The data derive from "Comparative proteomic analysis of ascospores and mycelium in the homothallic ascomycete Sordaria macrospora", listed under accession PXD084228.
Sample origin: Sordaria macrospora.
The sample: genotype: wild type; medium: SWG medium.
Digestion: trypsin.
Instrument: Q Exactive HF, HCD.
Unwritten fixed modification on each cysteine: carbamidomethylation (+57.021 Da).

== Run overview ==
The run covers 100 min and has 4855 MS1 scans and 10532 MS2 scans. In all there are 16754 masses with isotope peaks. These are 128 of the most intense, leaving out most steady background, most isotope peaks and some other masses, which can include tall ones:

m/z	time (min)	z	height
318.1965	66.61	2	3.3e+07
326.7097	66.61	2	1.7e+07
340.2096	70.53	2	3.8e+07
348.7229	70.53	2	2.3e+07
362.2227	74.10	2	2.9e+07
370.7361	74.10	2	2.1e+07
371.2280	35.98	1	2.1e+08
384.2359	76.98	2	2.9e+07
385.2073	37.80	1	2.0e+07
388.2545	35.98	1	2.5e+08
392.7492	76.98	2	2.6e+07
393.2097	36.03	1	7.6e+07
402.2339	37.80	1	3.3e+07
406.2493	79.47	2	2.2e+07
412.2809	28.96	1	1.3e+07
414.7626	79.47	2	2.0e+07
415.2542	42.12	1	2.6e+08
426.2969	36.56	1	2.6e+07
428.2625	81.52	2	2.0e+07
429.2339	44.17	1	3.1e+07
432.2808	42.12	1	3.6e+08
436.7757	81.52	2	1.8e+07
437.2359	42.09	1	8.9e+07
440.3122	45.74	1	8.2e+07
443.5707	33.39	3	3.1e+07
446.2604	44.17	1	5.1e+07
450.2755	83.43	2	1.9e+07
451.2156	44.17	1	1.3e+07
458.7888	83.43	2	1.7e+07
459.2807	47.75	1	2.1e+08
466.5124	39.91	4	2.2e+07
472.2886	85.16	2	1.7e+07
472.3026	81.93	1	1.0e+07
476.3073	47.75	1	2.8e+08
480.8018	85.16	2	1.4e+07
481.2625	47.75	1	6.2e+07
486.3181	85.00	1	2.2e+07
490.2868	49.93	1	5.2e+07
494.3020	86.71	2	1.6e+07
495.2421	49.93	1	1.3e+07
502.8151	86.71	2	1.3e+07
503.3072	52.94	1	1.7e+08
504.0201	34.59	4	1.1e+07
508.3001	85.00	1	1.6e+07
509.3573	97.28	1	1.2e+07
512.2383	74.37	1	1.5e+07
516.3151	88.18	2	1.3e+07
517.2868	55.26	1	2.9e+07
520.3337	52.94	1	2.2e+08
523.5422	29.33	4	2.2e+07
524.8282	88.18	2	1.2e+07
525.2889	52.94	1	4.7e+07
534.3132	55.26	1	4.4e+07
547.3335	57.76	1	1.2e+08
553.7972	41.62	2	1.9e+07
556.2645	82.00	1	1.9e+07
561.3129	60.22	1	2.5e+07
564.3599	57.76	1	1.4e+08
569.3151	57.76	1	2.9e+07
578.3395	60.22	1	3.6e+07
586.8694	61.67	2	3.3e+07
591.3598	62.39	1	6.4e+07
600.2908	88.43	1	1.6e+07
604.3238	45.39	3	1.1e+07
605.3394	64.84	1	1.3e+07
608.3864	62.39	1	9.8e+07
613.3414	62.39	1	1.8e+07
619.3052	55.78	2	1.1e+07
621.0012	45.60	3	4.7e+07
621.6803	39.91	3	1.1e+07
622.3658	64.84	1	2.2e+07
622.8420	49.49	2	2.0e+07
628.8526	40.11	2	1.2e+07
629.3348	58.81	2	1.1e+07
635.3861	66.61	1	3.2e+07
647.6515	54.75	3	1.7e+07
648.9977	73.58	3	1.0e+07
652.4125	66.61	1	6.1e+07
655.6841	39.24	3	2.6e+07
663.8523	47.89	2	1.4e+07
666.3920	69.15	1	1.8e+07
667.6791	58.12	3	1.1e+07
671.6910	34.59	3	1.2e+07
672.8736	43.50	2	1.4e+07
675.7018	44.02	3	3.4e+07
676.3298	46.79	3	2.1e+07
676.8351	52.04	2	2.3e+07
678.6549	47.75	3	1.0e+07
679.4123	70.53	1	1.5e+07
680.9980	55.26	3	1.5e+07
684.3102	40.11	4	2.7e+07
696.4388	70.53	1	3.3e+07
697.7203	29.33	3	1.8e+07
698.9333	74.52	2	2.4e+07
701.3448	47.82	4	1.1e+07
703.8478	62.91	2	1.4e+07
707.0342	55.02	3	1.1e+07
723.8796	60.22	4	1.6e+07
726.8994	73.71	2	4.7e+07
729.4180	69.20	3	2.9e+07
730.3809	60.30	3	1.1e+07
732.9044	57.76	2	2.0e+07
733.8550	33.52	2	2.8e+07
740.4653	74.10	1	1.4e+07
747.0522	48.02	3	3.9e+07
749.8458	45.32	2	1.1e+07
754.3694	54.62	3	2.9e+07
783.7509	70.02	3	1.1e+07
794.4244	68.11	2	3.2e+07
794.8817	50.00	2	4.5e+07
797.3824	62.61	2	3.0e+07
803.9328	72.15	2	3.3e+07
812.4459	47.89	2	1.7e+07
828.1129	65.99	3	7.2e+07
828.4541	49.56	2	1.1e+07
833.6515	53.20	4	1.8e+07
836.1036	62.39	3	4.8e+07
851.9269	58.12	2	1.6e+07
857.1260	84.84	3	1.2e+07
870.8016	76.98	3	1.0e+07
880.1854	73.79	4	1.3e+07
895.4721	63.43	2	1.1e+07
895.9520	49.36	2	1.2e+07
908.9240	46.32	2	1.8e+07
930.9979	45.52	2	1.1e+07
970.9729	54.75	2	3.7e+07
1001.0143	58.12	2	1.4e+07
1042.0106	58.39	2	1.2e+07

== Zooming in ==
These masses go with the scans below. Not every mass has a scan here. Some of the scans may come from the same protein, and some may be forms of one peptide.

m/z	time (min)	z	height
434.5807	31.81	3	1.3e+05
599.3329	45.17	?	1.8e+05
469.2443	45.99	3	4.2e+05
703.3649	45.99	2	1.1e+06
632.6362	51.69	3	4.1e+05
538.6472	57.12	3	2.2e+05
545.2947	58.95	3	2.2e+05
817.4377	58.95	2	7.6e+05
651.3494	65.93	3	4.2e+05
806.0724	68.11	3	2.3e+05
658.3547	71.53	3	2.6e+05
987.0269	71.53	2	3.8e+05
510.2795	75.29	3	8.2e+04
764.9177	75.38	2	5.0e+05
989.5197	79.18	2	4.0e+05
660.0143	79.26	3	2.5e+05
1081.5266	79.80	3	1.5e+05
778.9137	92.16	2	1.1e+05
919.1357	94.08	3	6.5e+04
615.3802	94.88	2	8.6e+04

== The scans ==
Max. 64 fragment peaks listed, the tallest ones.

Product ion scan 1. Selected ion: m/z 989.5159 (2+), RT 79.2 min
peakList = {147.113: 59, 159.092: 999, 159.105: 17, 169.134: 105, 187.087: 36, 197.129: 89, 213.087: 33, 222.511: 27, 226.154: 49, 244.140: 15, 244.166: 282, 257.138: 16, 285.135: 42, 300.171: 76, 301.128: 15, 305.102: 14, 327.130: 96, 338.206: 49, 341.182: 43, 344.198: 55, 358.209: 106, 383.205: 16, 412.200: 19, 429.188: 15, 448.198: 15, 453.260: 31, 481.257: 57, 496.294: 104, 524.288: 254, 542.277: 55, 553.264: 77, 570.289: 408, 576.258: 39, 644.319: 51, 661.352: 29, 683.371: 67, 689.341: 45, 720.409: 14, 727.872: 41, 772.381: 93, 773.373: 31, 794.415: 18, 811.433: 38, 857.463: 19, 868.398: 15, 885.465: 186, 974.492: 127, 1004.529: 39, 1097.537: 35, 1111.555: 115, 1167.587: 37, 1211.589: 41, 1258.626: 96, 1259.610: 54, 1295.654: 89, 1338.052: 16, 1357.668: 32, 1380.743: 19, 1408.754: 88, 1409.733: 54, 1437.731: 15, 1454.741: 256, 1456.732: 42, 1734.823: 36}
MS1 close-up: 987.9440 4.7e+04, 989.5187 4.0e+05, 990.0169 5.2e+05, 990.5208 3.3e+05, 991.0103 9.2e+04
Leading candidate: [Gln->pyro-Glu]-QILWPVFHYQIPDNPK
Match confidence: 99%
Source protein: Uncharacterized protein (SMACR_01474, A0A8S8ZUC3)
Ions assigned: 147.113 = y1; 159.092 = immonium W; 197.129 = a2; 213.087 = internal PD; 226.154 = y2-H2O; 244.166 = y2; 257.138 = internal FH-CO; 285.135 = internal FH; 300.171 = internal LW; 301.128 = internal HY; 327.130 = internal PDN; 338.206 = b3; 341.182 = y3-NH3; 344.198 = internal PVF; 358.209 = y3; 383.205 = internal WPV; 429.188 = internal HYQ; 448.198 = internal FHY; 481.257 = internal PVFH; 496.294 = a4; 524.288 = b4; 553.264 = y5-NH3; 570.289 = y5; 576.258 = internal FHYQ; 644.319 = internal PVFHY; 683.371 = y6; 720.409 = b6; 727.872 = y12^2+; 772.381 = internal PVFHYQ; 794.415 = y7-NH3; 811.433 = y7; 974.492 = y8; 1004.529 = b8; 1111.555 = y9; 1167.587 = b9; 1258.626 = y10; 1295.654 = b10; 1380.743 = a11; 1408.754 = b11; 1437.731 = y12-NH3; 1454.741 = y12

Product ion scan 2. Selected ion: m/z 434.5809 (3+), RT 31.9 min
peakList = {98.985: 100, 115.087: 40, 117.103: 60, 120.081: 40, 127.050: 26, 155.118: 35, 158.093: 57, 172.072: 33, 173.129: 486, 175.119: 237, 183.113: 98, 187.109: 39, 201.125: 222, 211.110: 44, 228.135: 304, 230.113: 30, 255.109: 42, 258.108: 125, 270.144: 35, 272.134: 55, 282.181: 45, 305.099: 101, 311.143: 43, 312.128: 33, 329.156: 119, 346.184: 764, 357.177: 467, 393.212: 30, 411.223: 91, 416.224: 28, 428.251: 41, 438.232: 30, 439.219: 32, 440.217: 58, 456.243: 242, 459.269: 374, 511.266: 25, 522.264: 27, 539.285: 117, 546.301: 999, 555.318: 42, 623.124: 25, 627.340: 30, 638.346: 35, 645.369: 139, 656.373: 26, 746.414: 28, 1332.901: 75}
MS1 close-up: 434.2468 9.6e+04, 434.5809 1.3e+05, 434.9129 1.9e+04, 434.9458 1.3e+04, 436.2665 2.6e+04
Leading candidate: VQEVVTVSLGNR with an M+1 precursor
Match confidence: 99%
Source protein: Uncharacterized protein (SMACR_01474, A0A8S8ZUC3)
Ions assigned: 158.093 = y1-NH3; 172.072 = internal GN; 173.129 = internal VT-CO; 175.119 = y1; 183.113 = internal VT-H2O; 187.109 = internal VS; 201.125 = internal VT; 211.110 = b2-NH3; 228.135 = b2; 230.113 = internal QE-CO; 258.108 = internal QE; 272.134 = y2-NH3; 329.156 = y3-NH3; 346.184 = y3; 357.177 = b3; 428.251 = a4; 438.232 = b4-H2O; 439.219 = b4-NH3; 456.243 = b4; 459.269 = y4; 546.301 = y5; 555.318 = b5; 638.346 = b6-H2O; 645.369 = y6; 656.373 = b6; 746.414 = y7

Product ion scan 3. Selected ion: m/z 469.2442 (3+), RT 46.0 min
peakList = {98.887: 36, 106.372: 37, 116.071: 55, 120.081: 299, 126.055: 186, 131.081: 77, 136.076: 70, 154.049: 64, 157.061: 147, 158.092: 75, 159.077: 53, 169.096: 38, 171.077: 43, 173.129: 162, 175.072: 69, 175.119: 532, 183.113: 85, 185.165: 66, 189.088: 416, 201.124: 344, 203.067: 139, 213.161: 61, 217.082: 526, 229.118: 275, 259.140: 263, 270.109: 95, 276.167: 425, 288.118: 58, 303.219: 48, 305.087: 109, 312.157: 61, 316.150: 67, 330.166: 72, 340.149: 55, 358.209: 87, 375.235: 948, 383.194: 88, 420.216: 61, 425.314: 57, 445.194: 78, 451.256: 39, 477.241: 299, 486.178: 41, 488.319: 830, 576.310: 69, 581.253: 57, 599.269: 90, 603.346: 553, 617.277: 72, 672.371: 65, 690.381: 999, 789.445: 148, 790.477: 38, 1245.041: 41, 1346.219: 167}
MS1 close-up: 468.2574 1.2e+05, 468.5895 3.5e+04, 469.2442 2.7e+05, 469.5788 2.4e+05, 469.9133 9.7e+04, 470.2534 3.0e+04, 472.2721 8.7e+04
Leading candidate: SELDATVSDIVTR
Match confidence: 99%
Source protein: Uncharacterized protein (SMACR_01474, A0A8S8ZUC3)
Ions assigned: 158.092 = y1-NH3; 173.129 = internal TV-CO; 175.072 = internal SD-CO; 175.119 = y1; 183.113 = internal TV-H2O; 185.165 = internal IV-CO; 189.088 = a2; 201.124 = internal TV; 203.067 = internal SD; 213.161 = internal IV; 217.082 = b2; 229.118 = internal LD; 259.140 = y2-NH3; 270.109 = internal DAT-H2O; 276.167 = y2; 288.118 = internal DAT; 312.157 = b3-H2O; 316.150 = internal SDI; 330.166 = b3; 358.209 = y3-NH3; 375.235 = y3; 445.194 = b4; 488.319 = y4; 599.269 = b6-H2O; 603.346 = y5; 617.277 = b6; 672.371 = y6-H2O; 690.381 = y6; 789.445 = y7

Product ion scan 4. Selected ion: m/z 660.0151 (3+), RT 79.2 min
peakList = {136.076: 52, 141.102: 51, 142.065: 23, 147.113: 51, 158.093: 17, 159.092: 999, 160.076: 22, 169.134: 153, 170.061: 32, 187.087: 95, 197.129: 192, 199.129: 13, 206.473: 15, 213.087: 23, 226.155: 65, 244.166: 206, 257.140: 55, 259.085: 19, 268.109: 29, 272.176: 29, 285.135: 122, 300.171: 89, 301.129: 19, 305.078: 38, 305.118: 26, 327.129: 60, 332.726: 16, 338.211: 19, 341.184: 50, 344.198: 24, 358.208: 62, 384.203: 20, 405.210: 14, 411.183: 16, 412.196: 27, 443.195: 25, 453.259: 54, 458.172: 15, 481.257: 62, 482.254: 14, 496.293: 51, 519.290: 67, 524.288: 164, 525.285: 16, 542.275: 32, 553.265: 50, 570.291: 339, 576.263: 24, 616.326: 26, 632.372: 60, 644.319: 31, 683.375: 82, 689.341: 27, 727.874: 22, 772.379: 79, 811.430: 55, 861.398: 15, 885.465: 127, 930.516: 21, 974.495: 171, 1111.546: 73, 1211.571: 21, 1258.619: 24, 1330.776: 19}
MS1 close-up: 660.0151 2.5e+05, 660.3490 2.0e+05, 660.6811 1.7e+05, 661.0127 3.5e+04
Same neutral mass as scan 1, in a different charge state and at about the same time. Recurring here: that scan's y3, y5, y6, y7, y8, y9, y10 and y12^2+.
Leading candidate: [Gln->pyro-Glu]-QILWPVFHYQIPDNPK
Match confidence: 99%
Source protein: Uncharacterized protein (SMACR_01474, A0A8S8ZUC3)
Ions assigned: 136.076 = immonium Y; 147.113 = y1; 159.092 = immonium W; 197.129 = a2; 213.087 = internal PD; 226.155 = y2-H2O; 244.166 = y2; 257.140 = internal FH-CO; 272.176 = internal LW-CO; 285.135 = internal FH; 300.171 = internal LW; 301.129 = internal HY; 327.129 = internal PDN; 338.211 = b3; 341.184 = y3-NH3; 344.198 = internal PVF; 358.208 = y3; 384.203 = internal VFH; 405.210 = internal YQI; 481.257 = internal PVFH; 496.293 = a4; 524.288 = b4; 542.275 = internal HYQI; 553.265 = y5-NH3; 570.291 = y5; 644.319 = internal PVFHY; 683.375 = y6; 727.874 = y12^2+; 772.379 = internal PVFHYQ; 811.430 = y7; 974.495 = y8; 1111.546 = y9; 1258.619 = y10

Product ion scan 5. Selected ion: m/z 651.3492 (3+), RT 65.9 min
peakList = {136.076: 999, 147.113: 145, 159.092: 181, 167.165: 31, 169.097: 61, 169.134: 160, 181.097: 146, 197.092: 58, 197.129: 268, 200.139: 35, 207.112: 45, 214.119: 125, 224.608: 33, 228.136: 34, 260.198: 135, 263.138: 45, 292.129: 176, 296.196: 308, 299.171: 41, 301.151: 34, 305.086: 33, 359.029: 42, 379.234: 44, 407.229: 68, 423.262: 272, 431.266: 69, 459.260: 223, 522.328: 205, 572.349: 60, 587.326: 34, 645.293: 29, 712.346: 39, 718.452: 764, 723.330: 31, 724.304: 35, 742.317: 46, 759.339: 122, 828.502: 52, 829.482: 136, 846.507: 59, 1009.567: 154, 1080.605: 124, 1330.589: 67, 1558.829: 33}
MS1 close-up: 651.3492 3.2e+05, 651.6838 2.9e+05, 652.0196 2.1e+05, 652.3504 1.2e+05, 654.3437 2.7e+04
Leading candidate: VNSSWANLAYQPVVYLK
Match confidence: 99%
Source protein: Uncharacterized protein (SMACR_01474, A0A8S8ZUC3)
Ions assigned: 136.076 = immonium Y; 147.113 = y1; 159.092 = immonium W; 169.134 = internal PV-CO; 197.092 = b2-NH3; 197.129 = internal PV; 200.139 = internal NL-CO; 214.119 = b2; 228.136 = internal NL; 260.198 = y2; 263.138 = internal VY; 292.129 = internal YQ; 296.196 = internal PVV; 299.171 = internal ANL; 301.151 = b3; 423.262 = y3; 459.260 = internal PVVY; 522.328 = y4; 645.293 = b6; 718.452 = y6; 742.317 = b7-NH3; 759.339 = b7; 829.482 = y7-NH3; 846.507 = y7; 1009.567 = y8; 1080.605 = y9

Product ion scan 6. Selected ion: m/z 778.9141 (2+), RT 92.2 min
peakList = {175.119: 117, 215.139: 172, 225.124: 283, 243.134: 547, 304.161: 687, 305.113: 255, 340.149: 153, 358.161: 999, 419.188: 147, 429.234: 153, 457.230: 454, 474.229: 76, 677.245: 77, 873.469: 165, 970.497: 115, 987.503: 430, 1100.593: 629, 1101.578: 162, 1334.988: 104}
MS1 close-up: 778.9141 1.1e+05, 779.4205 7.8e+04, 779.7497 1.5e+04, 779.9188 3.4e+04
Leading candidate: [Formyl]-TLDVLNDLLLDER
Match confidence: 85%
Source protein: Uncharacterized protein (SMACR_01474, A0A8S8ZUC3)
Ions assigned: 175.119 = y1; 215.139 = a2; 225.124 = b2-H2O; 243.134 = b2; 304.161 = y2; 340.149 = b3-H2O; 358.161 = b3; 419.188 = y3; 429.234 = a4; 457.230 = b4; 873.469 = y7; 987.503 = y8; 1100.593 = y9

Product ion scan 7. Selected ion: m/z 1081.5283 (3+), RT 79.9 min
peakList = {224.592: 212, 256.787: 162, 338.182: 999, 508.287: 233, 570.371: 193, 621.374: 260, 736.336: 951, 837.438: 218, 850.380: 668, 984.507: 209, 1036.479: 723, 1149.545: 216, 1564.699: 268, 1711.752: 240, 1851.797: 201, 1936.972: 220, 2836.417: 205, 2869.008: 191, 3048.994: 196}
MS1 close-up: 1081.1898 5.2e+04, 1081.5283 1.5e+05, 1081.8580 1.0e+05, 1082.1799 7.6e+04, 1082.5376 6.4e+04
Leading candidate: HGSLILSEFTGTSSLFN[Deamidated]GNELSVNPWDYR with an M+1 precursor
Match confidence: 75%
Other contenders: HGSLILSEFTGTSSLFNGN[Deamidated]ELSVNPWDYR with an M+1 precursor 15%
Source protein: Uncharacterized protein (SMACR_01474, A0A8S8ZUC3)
Ions assigned under the best match: 338.182 = y2; 508.287 = b5; 621.374 = b6; 736.336 = y5; 837.438 = b8; 850.380 = y6; 984.507 = b9; 1036.479 = y8; 1149.545 = y9; 1564.699 = y13; 1711.752 = y14

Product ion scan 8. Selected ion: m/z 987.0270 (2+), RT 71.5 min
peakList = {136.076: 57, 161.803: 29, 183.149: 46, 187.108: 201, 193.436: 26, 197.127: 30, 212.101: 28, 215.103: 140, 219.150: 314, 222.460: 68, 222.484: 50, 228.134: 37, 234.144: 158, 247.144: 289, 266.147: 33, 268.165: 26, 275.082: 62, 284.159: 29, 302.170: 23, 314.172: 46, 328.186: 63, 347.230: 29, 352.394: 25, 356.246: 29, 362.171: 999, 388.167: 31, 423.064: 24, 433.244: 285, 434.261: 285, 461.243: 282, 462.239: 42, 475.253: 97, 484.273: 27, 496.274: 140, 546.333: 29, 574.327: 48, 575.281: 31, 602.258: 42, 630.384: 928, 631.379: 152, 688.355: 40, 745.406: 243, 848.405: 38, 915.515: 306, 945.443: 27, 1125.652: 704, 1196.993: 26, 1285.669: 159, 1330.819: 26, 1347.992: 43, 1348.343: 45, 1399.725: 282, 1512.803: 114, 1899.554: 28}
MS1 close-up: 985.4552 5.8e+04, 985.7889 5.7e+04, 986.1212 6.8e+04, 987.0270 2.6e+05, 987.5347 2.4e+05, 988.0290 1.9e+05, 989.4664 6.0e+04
Leading candidate: FVDVINCPIGIDPVSLSK
Match confidence: 99%
Source protein: Uncharacterized protein (SMACR_01474, A0A8S8ZUC3)
Ions assigned: 187.108 = internal VS; 197.127 = internal PV; 215.103 = internal VD; 219.150 = a2; 228.134 = internal IN; 234.144 = y2; 247.144 = b2; 266.147 = internal PVS-H2O; 268.165 = internal PIG; 275.082 = internal NC; 284.159 = internal PVS; 314.172 = internal VDV; 328.186 = internal DVI; 347.230 = y3; 362.171 = b3; 388.167 = internal INC; 433.244 = a4; 434.261 = y4; 461.243 = b4; 484.273 = internal PVSLS; 496.274 = internal PIGID; 574.327 = b5; 630.384 = y6; 688.355 = b6; 745.406 = y7; 848.405 = b7; 915.515 = y9; 945.443 = b8; 1125.652 = y11; 1285.669 = y12; 1399.725 = y13; 1512.803 = y14

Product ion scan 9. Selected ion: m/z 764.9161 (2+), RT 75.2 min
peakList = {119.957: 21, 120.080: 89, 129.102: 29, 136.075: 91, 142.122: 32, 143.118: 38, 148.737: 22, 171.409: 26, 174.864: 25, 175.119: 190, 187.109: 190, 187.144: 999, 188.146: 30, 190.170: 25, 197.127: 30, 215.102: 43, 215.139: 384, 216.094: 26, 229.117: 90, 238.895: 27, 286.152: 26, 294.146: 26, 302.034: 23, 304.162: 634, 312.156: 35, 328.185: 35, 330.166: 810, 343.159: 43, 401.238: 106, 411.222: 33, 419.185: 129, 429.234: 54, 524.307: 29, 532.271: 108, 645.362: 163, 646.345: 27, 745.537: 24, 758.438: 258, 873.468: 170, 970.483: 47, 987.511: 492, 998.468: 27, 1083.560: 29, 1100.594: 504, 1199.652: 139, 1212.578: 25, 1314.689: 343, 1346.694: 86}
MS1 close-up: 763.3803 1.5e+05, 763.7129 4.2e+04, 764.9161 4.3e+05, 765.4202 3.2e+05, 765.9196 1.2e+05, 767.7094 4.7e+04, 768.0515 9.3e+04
Against scan 6, this peptide measures about 28.00 Da lighter. Recurring here: that scan's y1, y2, y3, y7, y8 and y9. Shifted by that mass: scan 6's b2 to 215.139, b3 to 330.166, b4 to 429.234.
Leading candidate: TLDVLNDLLLDER
Match confidence: 99%
Source protein: Uncharacterized protein (SMACR_01474, A0A8S8ZUC3)
Ions assigned: 175.119 = y1; 187.109 = internal DV-CO; 187.144 = a2; 188.146 = a2 M+1; 197.127 = b2-H2O; 215.102 = internal DV; 215.139 = b2; 229.117 = internal LD; 286.152 = y2-H2O; 304.162 = y2; 312.156 = b3-H2O; 328.185 = internal LDV; 330.166 = b3; 343.159 = internal LND; 401.238 = a4; 411.222 = b4-H2O; 419.185 = y3; 429.234 = b4; 524.307 = b5-H2O; 532.271 = y4; 645.362 = y5; 758.438 = y6; 873.468 = y7; 970.483 = y8-NH3; 987.511 = y8; 1083.560 = y9-NH3; 1100.594 = y9; 1199.652 = y10; 1314.689 = y11

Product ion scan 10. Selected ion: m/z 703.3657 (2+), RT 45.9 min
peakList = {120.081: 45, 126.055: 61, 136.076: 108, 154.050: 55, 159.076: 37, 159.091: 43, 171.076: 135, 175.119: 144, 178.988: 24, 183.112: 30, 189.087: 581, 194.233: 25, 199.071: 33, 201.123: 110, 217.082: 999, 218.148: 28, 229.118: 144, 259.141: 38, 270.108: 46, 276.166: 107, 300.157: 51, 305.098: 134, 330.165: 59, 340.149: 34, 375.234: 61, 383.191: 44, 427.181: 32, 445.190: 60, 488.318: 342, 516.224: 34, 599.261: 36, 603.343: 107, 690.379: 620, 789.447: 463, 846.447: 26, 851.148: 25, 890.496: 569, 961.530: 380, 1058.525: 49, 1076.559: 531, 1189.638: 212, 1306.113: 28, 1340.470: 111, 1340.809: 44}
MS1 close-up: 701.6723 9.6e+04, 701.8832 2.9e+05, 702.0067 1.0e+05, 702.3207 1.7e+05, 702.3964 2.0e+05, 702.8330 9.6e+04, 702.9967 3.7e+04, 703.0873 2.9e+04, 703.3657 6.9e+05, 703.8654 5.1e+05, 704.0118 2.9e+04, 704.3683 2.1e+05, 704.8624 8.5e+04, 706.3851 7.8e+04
Same neutral mass as scan 3, in a different charge state and at about the same time. The peaks in common include that scan's b4, y1, y2, y3, y4, y5, y6 and y7.
Leading candidate: SELDATVSDIVTR
Match confidence: 99%
Source protein: Uncharacterized protein (SMACR_01474, A0A8S8ZUC3)
Ions assigned: 175.119 = y1; 183.112 = internal TV-H2O; 189.087 = a2; 199.071 = b2-H2O; 201.123 = internal TV; 217.082 = b2; 229.118 = internal LD; 259.141 = y2-NH3; 276.166 = y2; 300.157 = internal LDA; 330.165 = b3; 375.234 = y3; 427.181 = b4-H2O; 445.190 = b4; 488.318 = y4; 516.224 = b5; 599.261 = b6-H2O; 603.343 = y5; 690.379 = y6; 789.447 = y7; 890.496 = y8; 961.530 = y9; 1076.559 = y10; 1189.638 = y11

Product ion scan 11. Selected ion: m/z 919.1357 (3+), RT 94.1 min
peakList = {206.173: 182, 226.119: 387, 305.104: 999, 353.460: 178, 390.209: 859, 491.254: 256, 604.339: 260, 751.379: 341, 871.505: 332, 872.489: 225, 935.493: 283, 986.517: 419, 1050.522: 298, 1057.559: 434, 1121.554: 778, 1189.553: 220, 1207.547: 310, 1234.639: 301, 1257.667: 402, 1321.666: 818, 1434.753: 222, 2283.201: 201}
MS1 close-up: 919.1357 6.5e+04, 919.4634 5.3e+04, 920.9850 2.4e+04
Leading candidate: QDIDYPQYLALLSIADALM[Oxidation]ITSQR with an M+1 precursor
Match confidence: 95%
Source protein: Uncharacterized protein (SMACR_01474, A0A8S8ZUC3)
Ions assigned: 226.119 = internal PQ; 390.209 = y3; 491.254 = y4; 604.339 = y5; 751.379 = y6; 935.493 = y8; 986.517 = y9-CH4SO; 1050.522 = y9; 1057.559 = y10-CH4SO; 1121.554 = y10; 1189.553 = b10-H2O; 1207.547 = b10; 1234.639 = y11; 1257.667 = y12-CH4SO; 1321.666 = y12; 1434.753 = y13; 2283.201 = y20

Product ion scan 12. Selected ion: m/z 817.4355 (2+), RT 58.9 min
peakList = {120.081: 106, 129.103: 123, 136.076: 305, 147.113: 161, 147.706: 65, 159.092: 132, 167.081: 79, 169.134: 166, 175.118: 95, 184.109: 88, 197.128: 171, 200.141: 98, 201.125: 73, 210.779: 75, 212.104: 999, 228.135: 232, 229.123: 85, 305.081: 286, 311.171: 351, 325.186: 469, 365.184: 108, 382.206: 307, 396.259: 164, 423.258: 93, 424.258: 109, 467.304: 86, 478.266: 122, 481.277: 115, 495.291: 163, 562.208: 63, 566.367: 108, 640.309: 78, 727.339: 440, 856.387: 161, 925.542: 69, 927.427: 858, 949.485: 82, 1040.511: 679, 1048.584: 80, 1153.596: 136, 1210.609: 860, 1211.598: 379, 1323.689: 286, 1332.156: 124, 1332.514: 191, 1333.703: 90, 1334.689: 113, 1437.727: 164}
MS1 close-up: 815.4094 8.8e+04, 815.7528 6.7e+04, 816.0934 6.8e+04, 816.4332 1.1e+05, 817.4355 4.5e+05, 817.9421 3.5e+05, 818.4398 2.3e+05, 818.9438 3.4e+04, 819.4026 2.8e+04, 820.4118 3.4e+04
Leading candidate: VPNLGLIAESGCYLK
Match confidence: 99%
Source protein: Uncharacterized protein (SMACR_01474, A0A8S8ZUC3)
Ions assigned: 129.103 = y1-H2O; 136.076 = immonium Y; 147.113 = y1; 169.134 = a2; 184.109 = internal PN-CO; 197.128 = b2; 200.141 = internal NL-CO; 212.104 = internal PN; 228.135 = internal NL; 311.171 = b3; 325.186 = internal PNL; 382.206 = internal PNLG; 396.259 = a4; 423.258 = y3; 424.258 = b4; 481.277 = b5; 495.291 = internal PNLGL; 640.309 = y5; 727.339 = y6; 856.387 = y7; 927.427 = y8; 1040.511 = y9; 1153.596 = y10; 1210.609 = y11; 1211.598 = b12; 1323.689 = y12; 1437.727 = y13

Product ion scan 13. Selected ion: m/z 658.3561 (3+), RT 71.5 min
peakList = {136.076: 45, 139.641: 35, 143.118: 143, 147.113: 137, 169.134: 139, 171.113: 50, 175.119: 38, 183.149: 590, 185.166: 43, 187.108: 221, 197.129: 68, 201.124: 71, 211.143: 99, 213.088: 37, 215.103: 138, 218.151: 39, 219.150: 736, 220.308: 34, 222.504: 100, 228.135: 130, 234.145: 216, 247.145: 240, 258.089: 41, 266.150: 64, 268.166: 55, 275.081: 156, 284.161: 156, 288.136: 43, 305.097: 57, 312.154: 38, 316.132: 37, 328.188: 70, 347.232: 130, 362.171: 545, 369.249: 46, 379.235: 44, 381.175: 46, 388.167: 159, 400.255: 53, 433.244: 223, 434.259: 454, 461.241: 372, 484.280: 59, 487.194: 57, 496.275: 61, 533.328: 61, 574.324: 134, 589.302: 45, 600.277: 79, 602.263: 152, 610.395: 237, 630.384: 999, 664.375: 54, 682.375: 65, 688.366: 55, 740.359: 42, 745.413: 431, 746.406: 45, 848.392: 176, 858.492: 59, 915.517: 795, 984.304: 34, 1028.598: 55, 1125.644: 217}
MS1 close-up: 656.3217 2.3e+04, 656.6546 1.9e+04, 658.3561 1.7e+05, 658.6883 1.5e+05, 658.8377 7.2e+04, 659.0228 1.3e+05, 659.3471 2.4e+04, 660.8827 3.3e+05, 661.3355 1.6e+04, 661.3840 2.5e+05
The same neutral mass as scan 8, at another charge and at about the same time. Shared peaks include that scan's b7, y2, y3, y4, y6, y7, y9 and y11.
Leading candidate: FVDVINCPIGIDPVSLSK
Match confidence: 99%
Source protein: Uncharacterized protein (SMACR_01474, A0A8S8ZUC3)
Ions assigned: 143.118 = internal IG-CO; 147.113 = y1; 169.134 = internal PV-CO; 171.113 = internal IG; 183.149 = internal PI-CO; 187.108 = internal VS; 197.129 = internal PV; 201.124 = internal SL; 211.143 = internal PI; 213.088 = internal DP; 215.103 = internal VD; 219.150 = a2; 228.135 = internal IN; 234.145 = y2; 247.145 = b2; 258.089 = internal CP; 266.150 = internal PVS-H2O; 268.166 = internal PIG; 275.081 = internal NC; 284.161 = internal PVS; 312.154 = internal DPV; 328.188 = internal DVI; 347.232 = y3; 362.171 = b3; 388.167 = internal INC; 433.244 = a4; 434.259 = y4; 461.241 = b4; 484.280 = internal PVSLS; 496.275 = internal PIGID; 533.328 = y5; 574.324 = b5; 630.384 = y6; 688.366 = b6; 745.413 = y7; 848.392 = b7; 858.492 = y8; 915.517 = y9; 1028.598 = y10; 1125.644 = y11

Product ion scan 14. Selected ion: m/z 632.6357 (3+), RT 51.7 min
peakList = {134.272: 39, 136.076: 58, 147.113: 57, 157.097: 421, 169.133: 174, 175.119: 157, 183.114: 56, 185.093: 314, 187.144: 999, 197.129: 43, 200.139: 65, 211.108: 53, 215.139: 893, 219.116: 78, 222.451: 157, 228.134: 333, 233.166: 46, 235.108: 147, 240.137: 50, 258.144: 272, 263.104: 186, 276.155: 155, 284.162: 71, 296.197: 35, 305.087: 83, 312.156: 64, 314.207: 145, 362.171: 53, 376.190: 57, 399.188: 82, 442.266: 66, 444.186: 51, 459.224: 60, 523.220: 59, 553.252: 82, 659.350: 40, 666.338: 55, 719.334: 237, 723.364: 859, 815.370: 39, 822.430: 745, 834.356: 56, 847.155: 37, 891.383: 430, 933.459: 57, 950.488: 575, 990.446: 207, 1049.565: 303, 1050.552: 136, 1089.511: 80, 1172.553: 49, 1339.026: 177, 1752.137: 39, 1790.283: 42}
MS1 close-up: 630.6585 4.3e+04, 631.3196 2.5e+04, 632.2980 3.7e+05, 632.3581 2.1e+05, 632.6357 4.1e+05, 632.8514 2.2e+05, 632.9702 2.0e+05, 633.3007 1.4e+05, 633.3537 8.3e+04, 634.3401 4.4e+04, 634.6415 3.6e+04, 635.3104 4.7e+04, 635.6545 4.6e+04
Leading candidate: SPVDFLM[Oxidation]VVGDGRDDEK with an M+1 precursor
Match confidence: 99%
Source protein: Uncharacterized protein (SMACR_01474, A0A8S8ZUC3)
Ions assigned: 147.113 = y1; 157.097 = a2; 185.093 = b2; 258.144 = y2-H2O; 276.155 = y2; 284.162 = b3; 312.156 = internal PVD; 362.171 = internal VDF; 376.190 = internal DFL; 399.188 = b4; 444.186 = internal DGRD; 459.224 = internal PVDF; 523.220 = internal DFLM[Oxidation]; 659.350 = b6; 719.334 = y6; 834.356 = y7; 891.383 = y8; 990.446 = y9; 1089.511 = y10; 1172.553 = y11-CH4SO

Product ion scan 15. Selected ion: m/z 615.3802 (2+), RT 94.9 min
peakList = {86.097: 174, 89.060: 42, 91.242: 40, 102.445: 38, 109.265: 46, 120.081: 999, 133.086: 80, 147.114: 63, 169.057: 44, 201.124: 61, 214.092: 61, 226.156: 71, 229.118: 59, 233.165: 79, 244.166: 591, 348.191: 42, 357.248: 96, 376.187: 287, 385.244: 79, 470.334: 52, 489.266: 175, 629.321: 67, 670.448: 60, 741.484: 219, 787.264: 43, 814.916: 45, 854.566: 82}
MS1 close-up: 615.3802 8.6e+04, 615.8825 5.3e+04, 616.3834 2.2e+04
Leading candidate: [Formyl]-TVFIASLLLPK
Match confidence: 90%
Source protein: Uncharacterized protein (SMACR_01474, A0A8S8ZUC3)
Ions assigned: 86.097 = immonium L/I; 120.081 = immonium F; 147.114 = y1; 201.124 = a2; 226.156 = y2-H2O; 229.118 = b2; 244.166 = y2; 348.191 = a3; 357.248 = y3; 376.187 = b3; 385.244 = internal IASL; 470.334 = y4; 489.266 = b4; 629.321 = b6-H2O; 670.448 = y6; 741.484 = y7; 854.566 = y8

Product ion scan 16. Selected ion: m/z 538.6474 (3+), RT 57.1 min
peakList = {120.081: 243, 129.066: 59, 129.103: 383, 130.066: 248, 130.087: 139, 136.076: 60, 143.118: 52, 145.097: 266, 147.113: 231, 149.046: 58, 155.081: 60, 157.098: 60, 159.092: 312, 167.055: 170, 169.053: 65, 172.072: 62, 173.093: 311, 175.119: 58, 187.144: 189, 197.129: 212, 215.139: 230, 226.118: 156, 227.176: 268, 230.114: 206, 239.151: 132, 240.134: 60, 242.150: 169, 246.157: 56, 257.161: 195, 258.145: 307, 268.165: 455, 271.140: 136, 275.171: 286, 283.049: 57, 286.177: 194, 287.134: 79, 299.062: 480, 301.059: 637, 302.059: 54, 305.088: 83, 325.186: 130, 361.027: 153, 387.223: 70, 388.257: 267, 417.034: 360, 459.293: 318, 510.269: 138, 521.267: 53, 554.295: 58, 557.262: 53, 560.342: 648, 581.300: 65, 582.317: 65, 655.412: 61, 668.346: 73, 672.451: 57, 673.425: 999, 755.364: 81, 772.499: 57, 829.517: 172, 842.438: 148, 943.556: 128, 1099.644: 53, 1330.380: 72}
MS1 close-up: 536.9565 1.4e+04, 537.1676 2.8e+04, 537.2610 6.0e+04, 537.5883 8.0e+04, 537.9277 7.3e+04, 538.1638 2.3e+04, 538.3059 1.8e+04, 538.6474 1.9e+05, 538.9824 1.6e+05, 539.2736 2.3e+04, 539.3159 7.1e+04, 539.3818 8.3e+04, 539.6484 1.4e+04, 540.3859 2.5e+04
Leading candidate: ATLTQGVNGVLTALQK
Match confidence: 99%
Source protein: Uncharacterized protein (SMACR_01474, A0A8S8ZUC3)
Ions assigned: 129.103 = y1-H2O; 130.087 = y1-NH3; 145.097 = a2; 147.113 = y1; 155.081 = b2-H2O; 157.098 = internal GV; 172.072 = internal NG; 173.093 = b2; 187.144 = internal TL-CO; 197.129 = internal TL-H2O; 215.139 = internal TL; 230.114 = internal TQ; 242.150 = internal LQ; 257.161 = y2-H2O; 258.145 = y2-NH3; 268.165 = b3-H2O; 271.140 = internal GVN; 275.171 = y2; 286.177 = b3; 287.134 = internal TQG; 387.223 = b4; 388.257 = y3; 459.293 = y4; 554.295 = b6-H2O; 560.342 = y5; 655.412 = y6-H2O; 673.425 = y6; 772.499 = y7; 829.517 = y8; 842.438 = b9; 943.556 = y9; 1099.644 = y11

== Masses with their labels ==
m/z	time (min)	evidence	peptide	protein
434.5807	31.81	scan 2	VQEVVTVSLGNR with an M+1 precursor	Uncharacterized protein (A0A8S8ZUC3)
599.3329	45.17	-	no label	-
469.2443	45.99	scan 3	SELDATVSDIVTR	Uncharacterized protein (A0A8S8ZUC3)
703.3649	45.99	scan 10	SELDATVSDIVTR	Uncharacterized protein (A0A8S8ZUC3)
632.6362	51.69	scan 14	SPVDFLM[Oxidation]VVGDGRDDEK with an M+1 precursor	Uncharacterized protein (A0A8S8ZUC3)
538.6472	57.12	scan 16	ATLTQGVNGVLTALQK	Uncharacterized protein (A0A8S8ZUC3)
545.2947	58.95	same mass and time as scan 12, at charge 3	VPNLGLIAESGCYLK	Uncharacterized protein (A0A8S8ZUC3)
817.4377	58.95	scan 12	VPNLGLIAESGCYLK	Uncharacterized protein (A0A8S8ZUC3)
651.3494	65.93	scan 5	VNSSWANLAYQPVVYLK	Uncharacterized protein (A0A8S8ZUC3)
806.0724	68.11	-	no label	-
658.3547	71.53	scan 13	FVDVINCPIGIDPVSLSK	Uncharacterized protein (A0A8S8ZUC3)
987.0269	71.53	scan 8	FVDVINCPIGIDPVSLSK	Uncharacterized protein (A0A8S8ZUC3)
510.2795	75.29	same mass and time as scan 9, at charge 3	TLDVLNDLLLDER	Uncharacterized protein (A0A8S8ZUC3)
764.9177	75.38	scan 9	TLDVLNDLLLDER	Uncharacterized protein (A0A8S8ZUC3)
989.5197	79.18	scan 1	[Gln->pyro-Glu]-QILWPVFHYQIPDNPK	Uncharacterized protein (A0A8S8ZUC3)
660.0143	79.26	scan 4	[Gln->pyro-Glu]-QILWPVFHYQIPDNPK	Uncharacterized protein (A0A8S8ZUC3)
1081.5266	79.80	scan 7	HGSLILSEFTGTSSLFN[Deamidated]GNELSVNPWDYR with an M+1 precursor (uncertain)	Uncharacterized protein (A0A8S8ZUC3)
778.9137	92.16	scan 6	[Formyl]-TLDVLNDLLLDER	Uncharacterized protein (A0A8S8ZUC3)
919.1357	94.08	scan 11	QDIDYPQYLALLSIADALM[Oxidation]ITSQR with an M+1 precursor	Uncharacterized protein (A0A8S8ZUC3)
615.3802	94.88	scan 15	[Formyl]-TVFIASLLLPK	Uncharacterized protein (A0A8S8ZUC3)

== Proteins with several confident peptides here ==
- Scans 1, 2, 3, 4, 5, 6, 7, 8, 9, 10, 11, 12, 13, 14, 15 and 16: 12 peptides of Uncharacterized protein (SMACR_01474, A0A8S8ZUC3). These scans cover residues 2-12, 242-257, 380-397, 467-520, 543-571, 675-687, 708-722, 842-858, 874-885 and 891-906 of its 911 residues.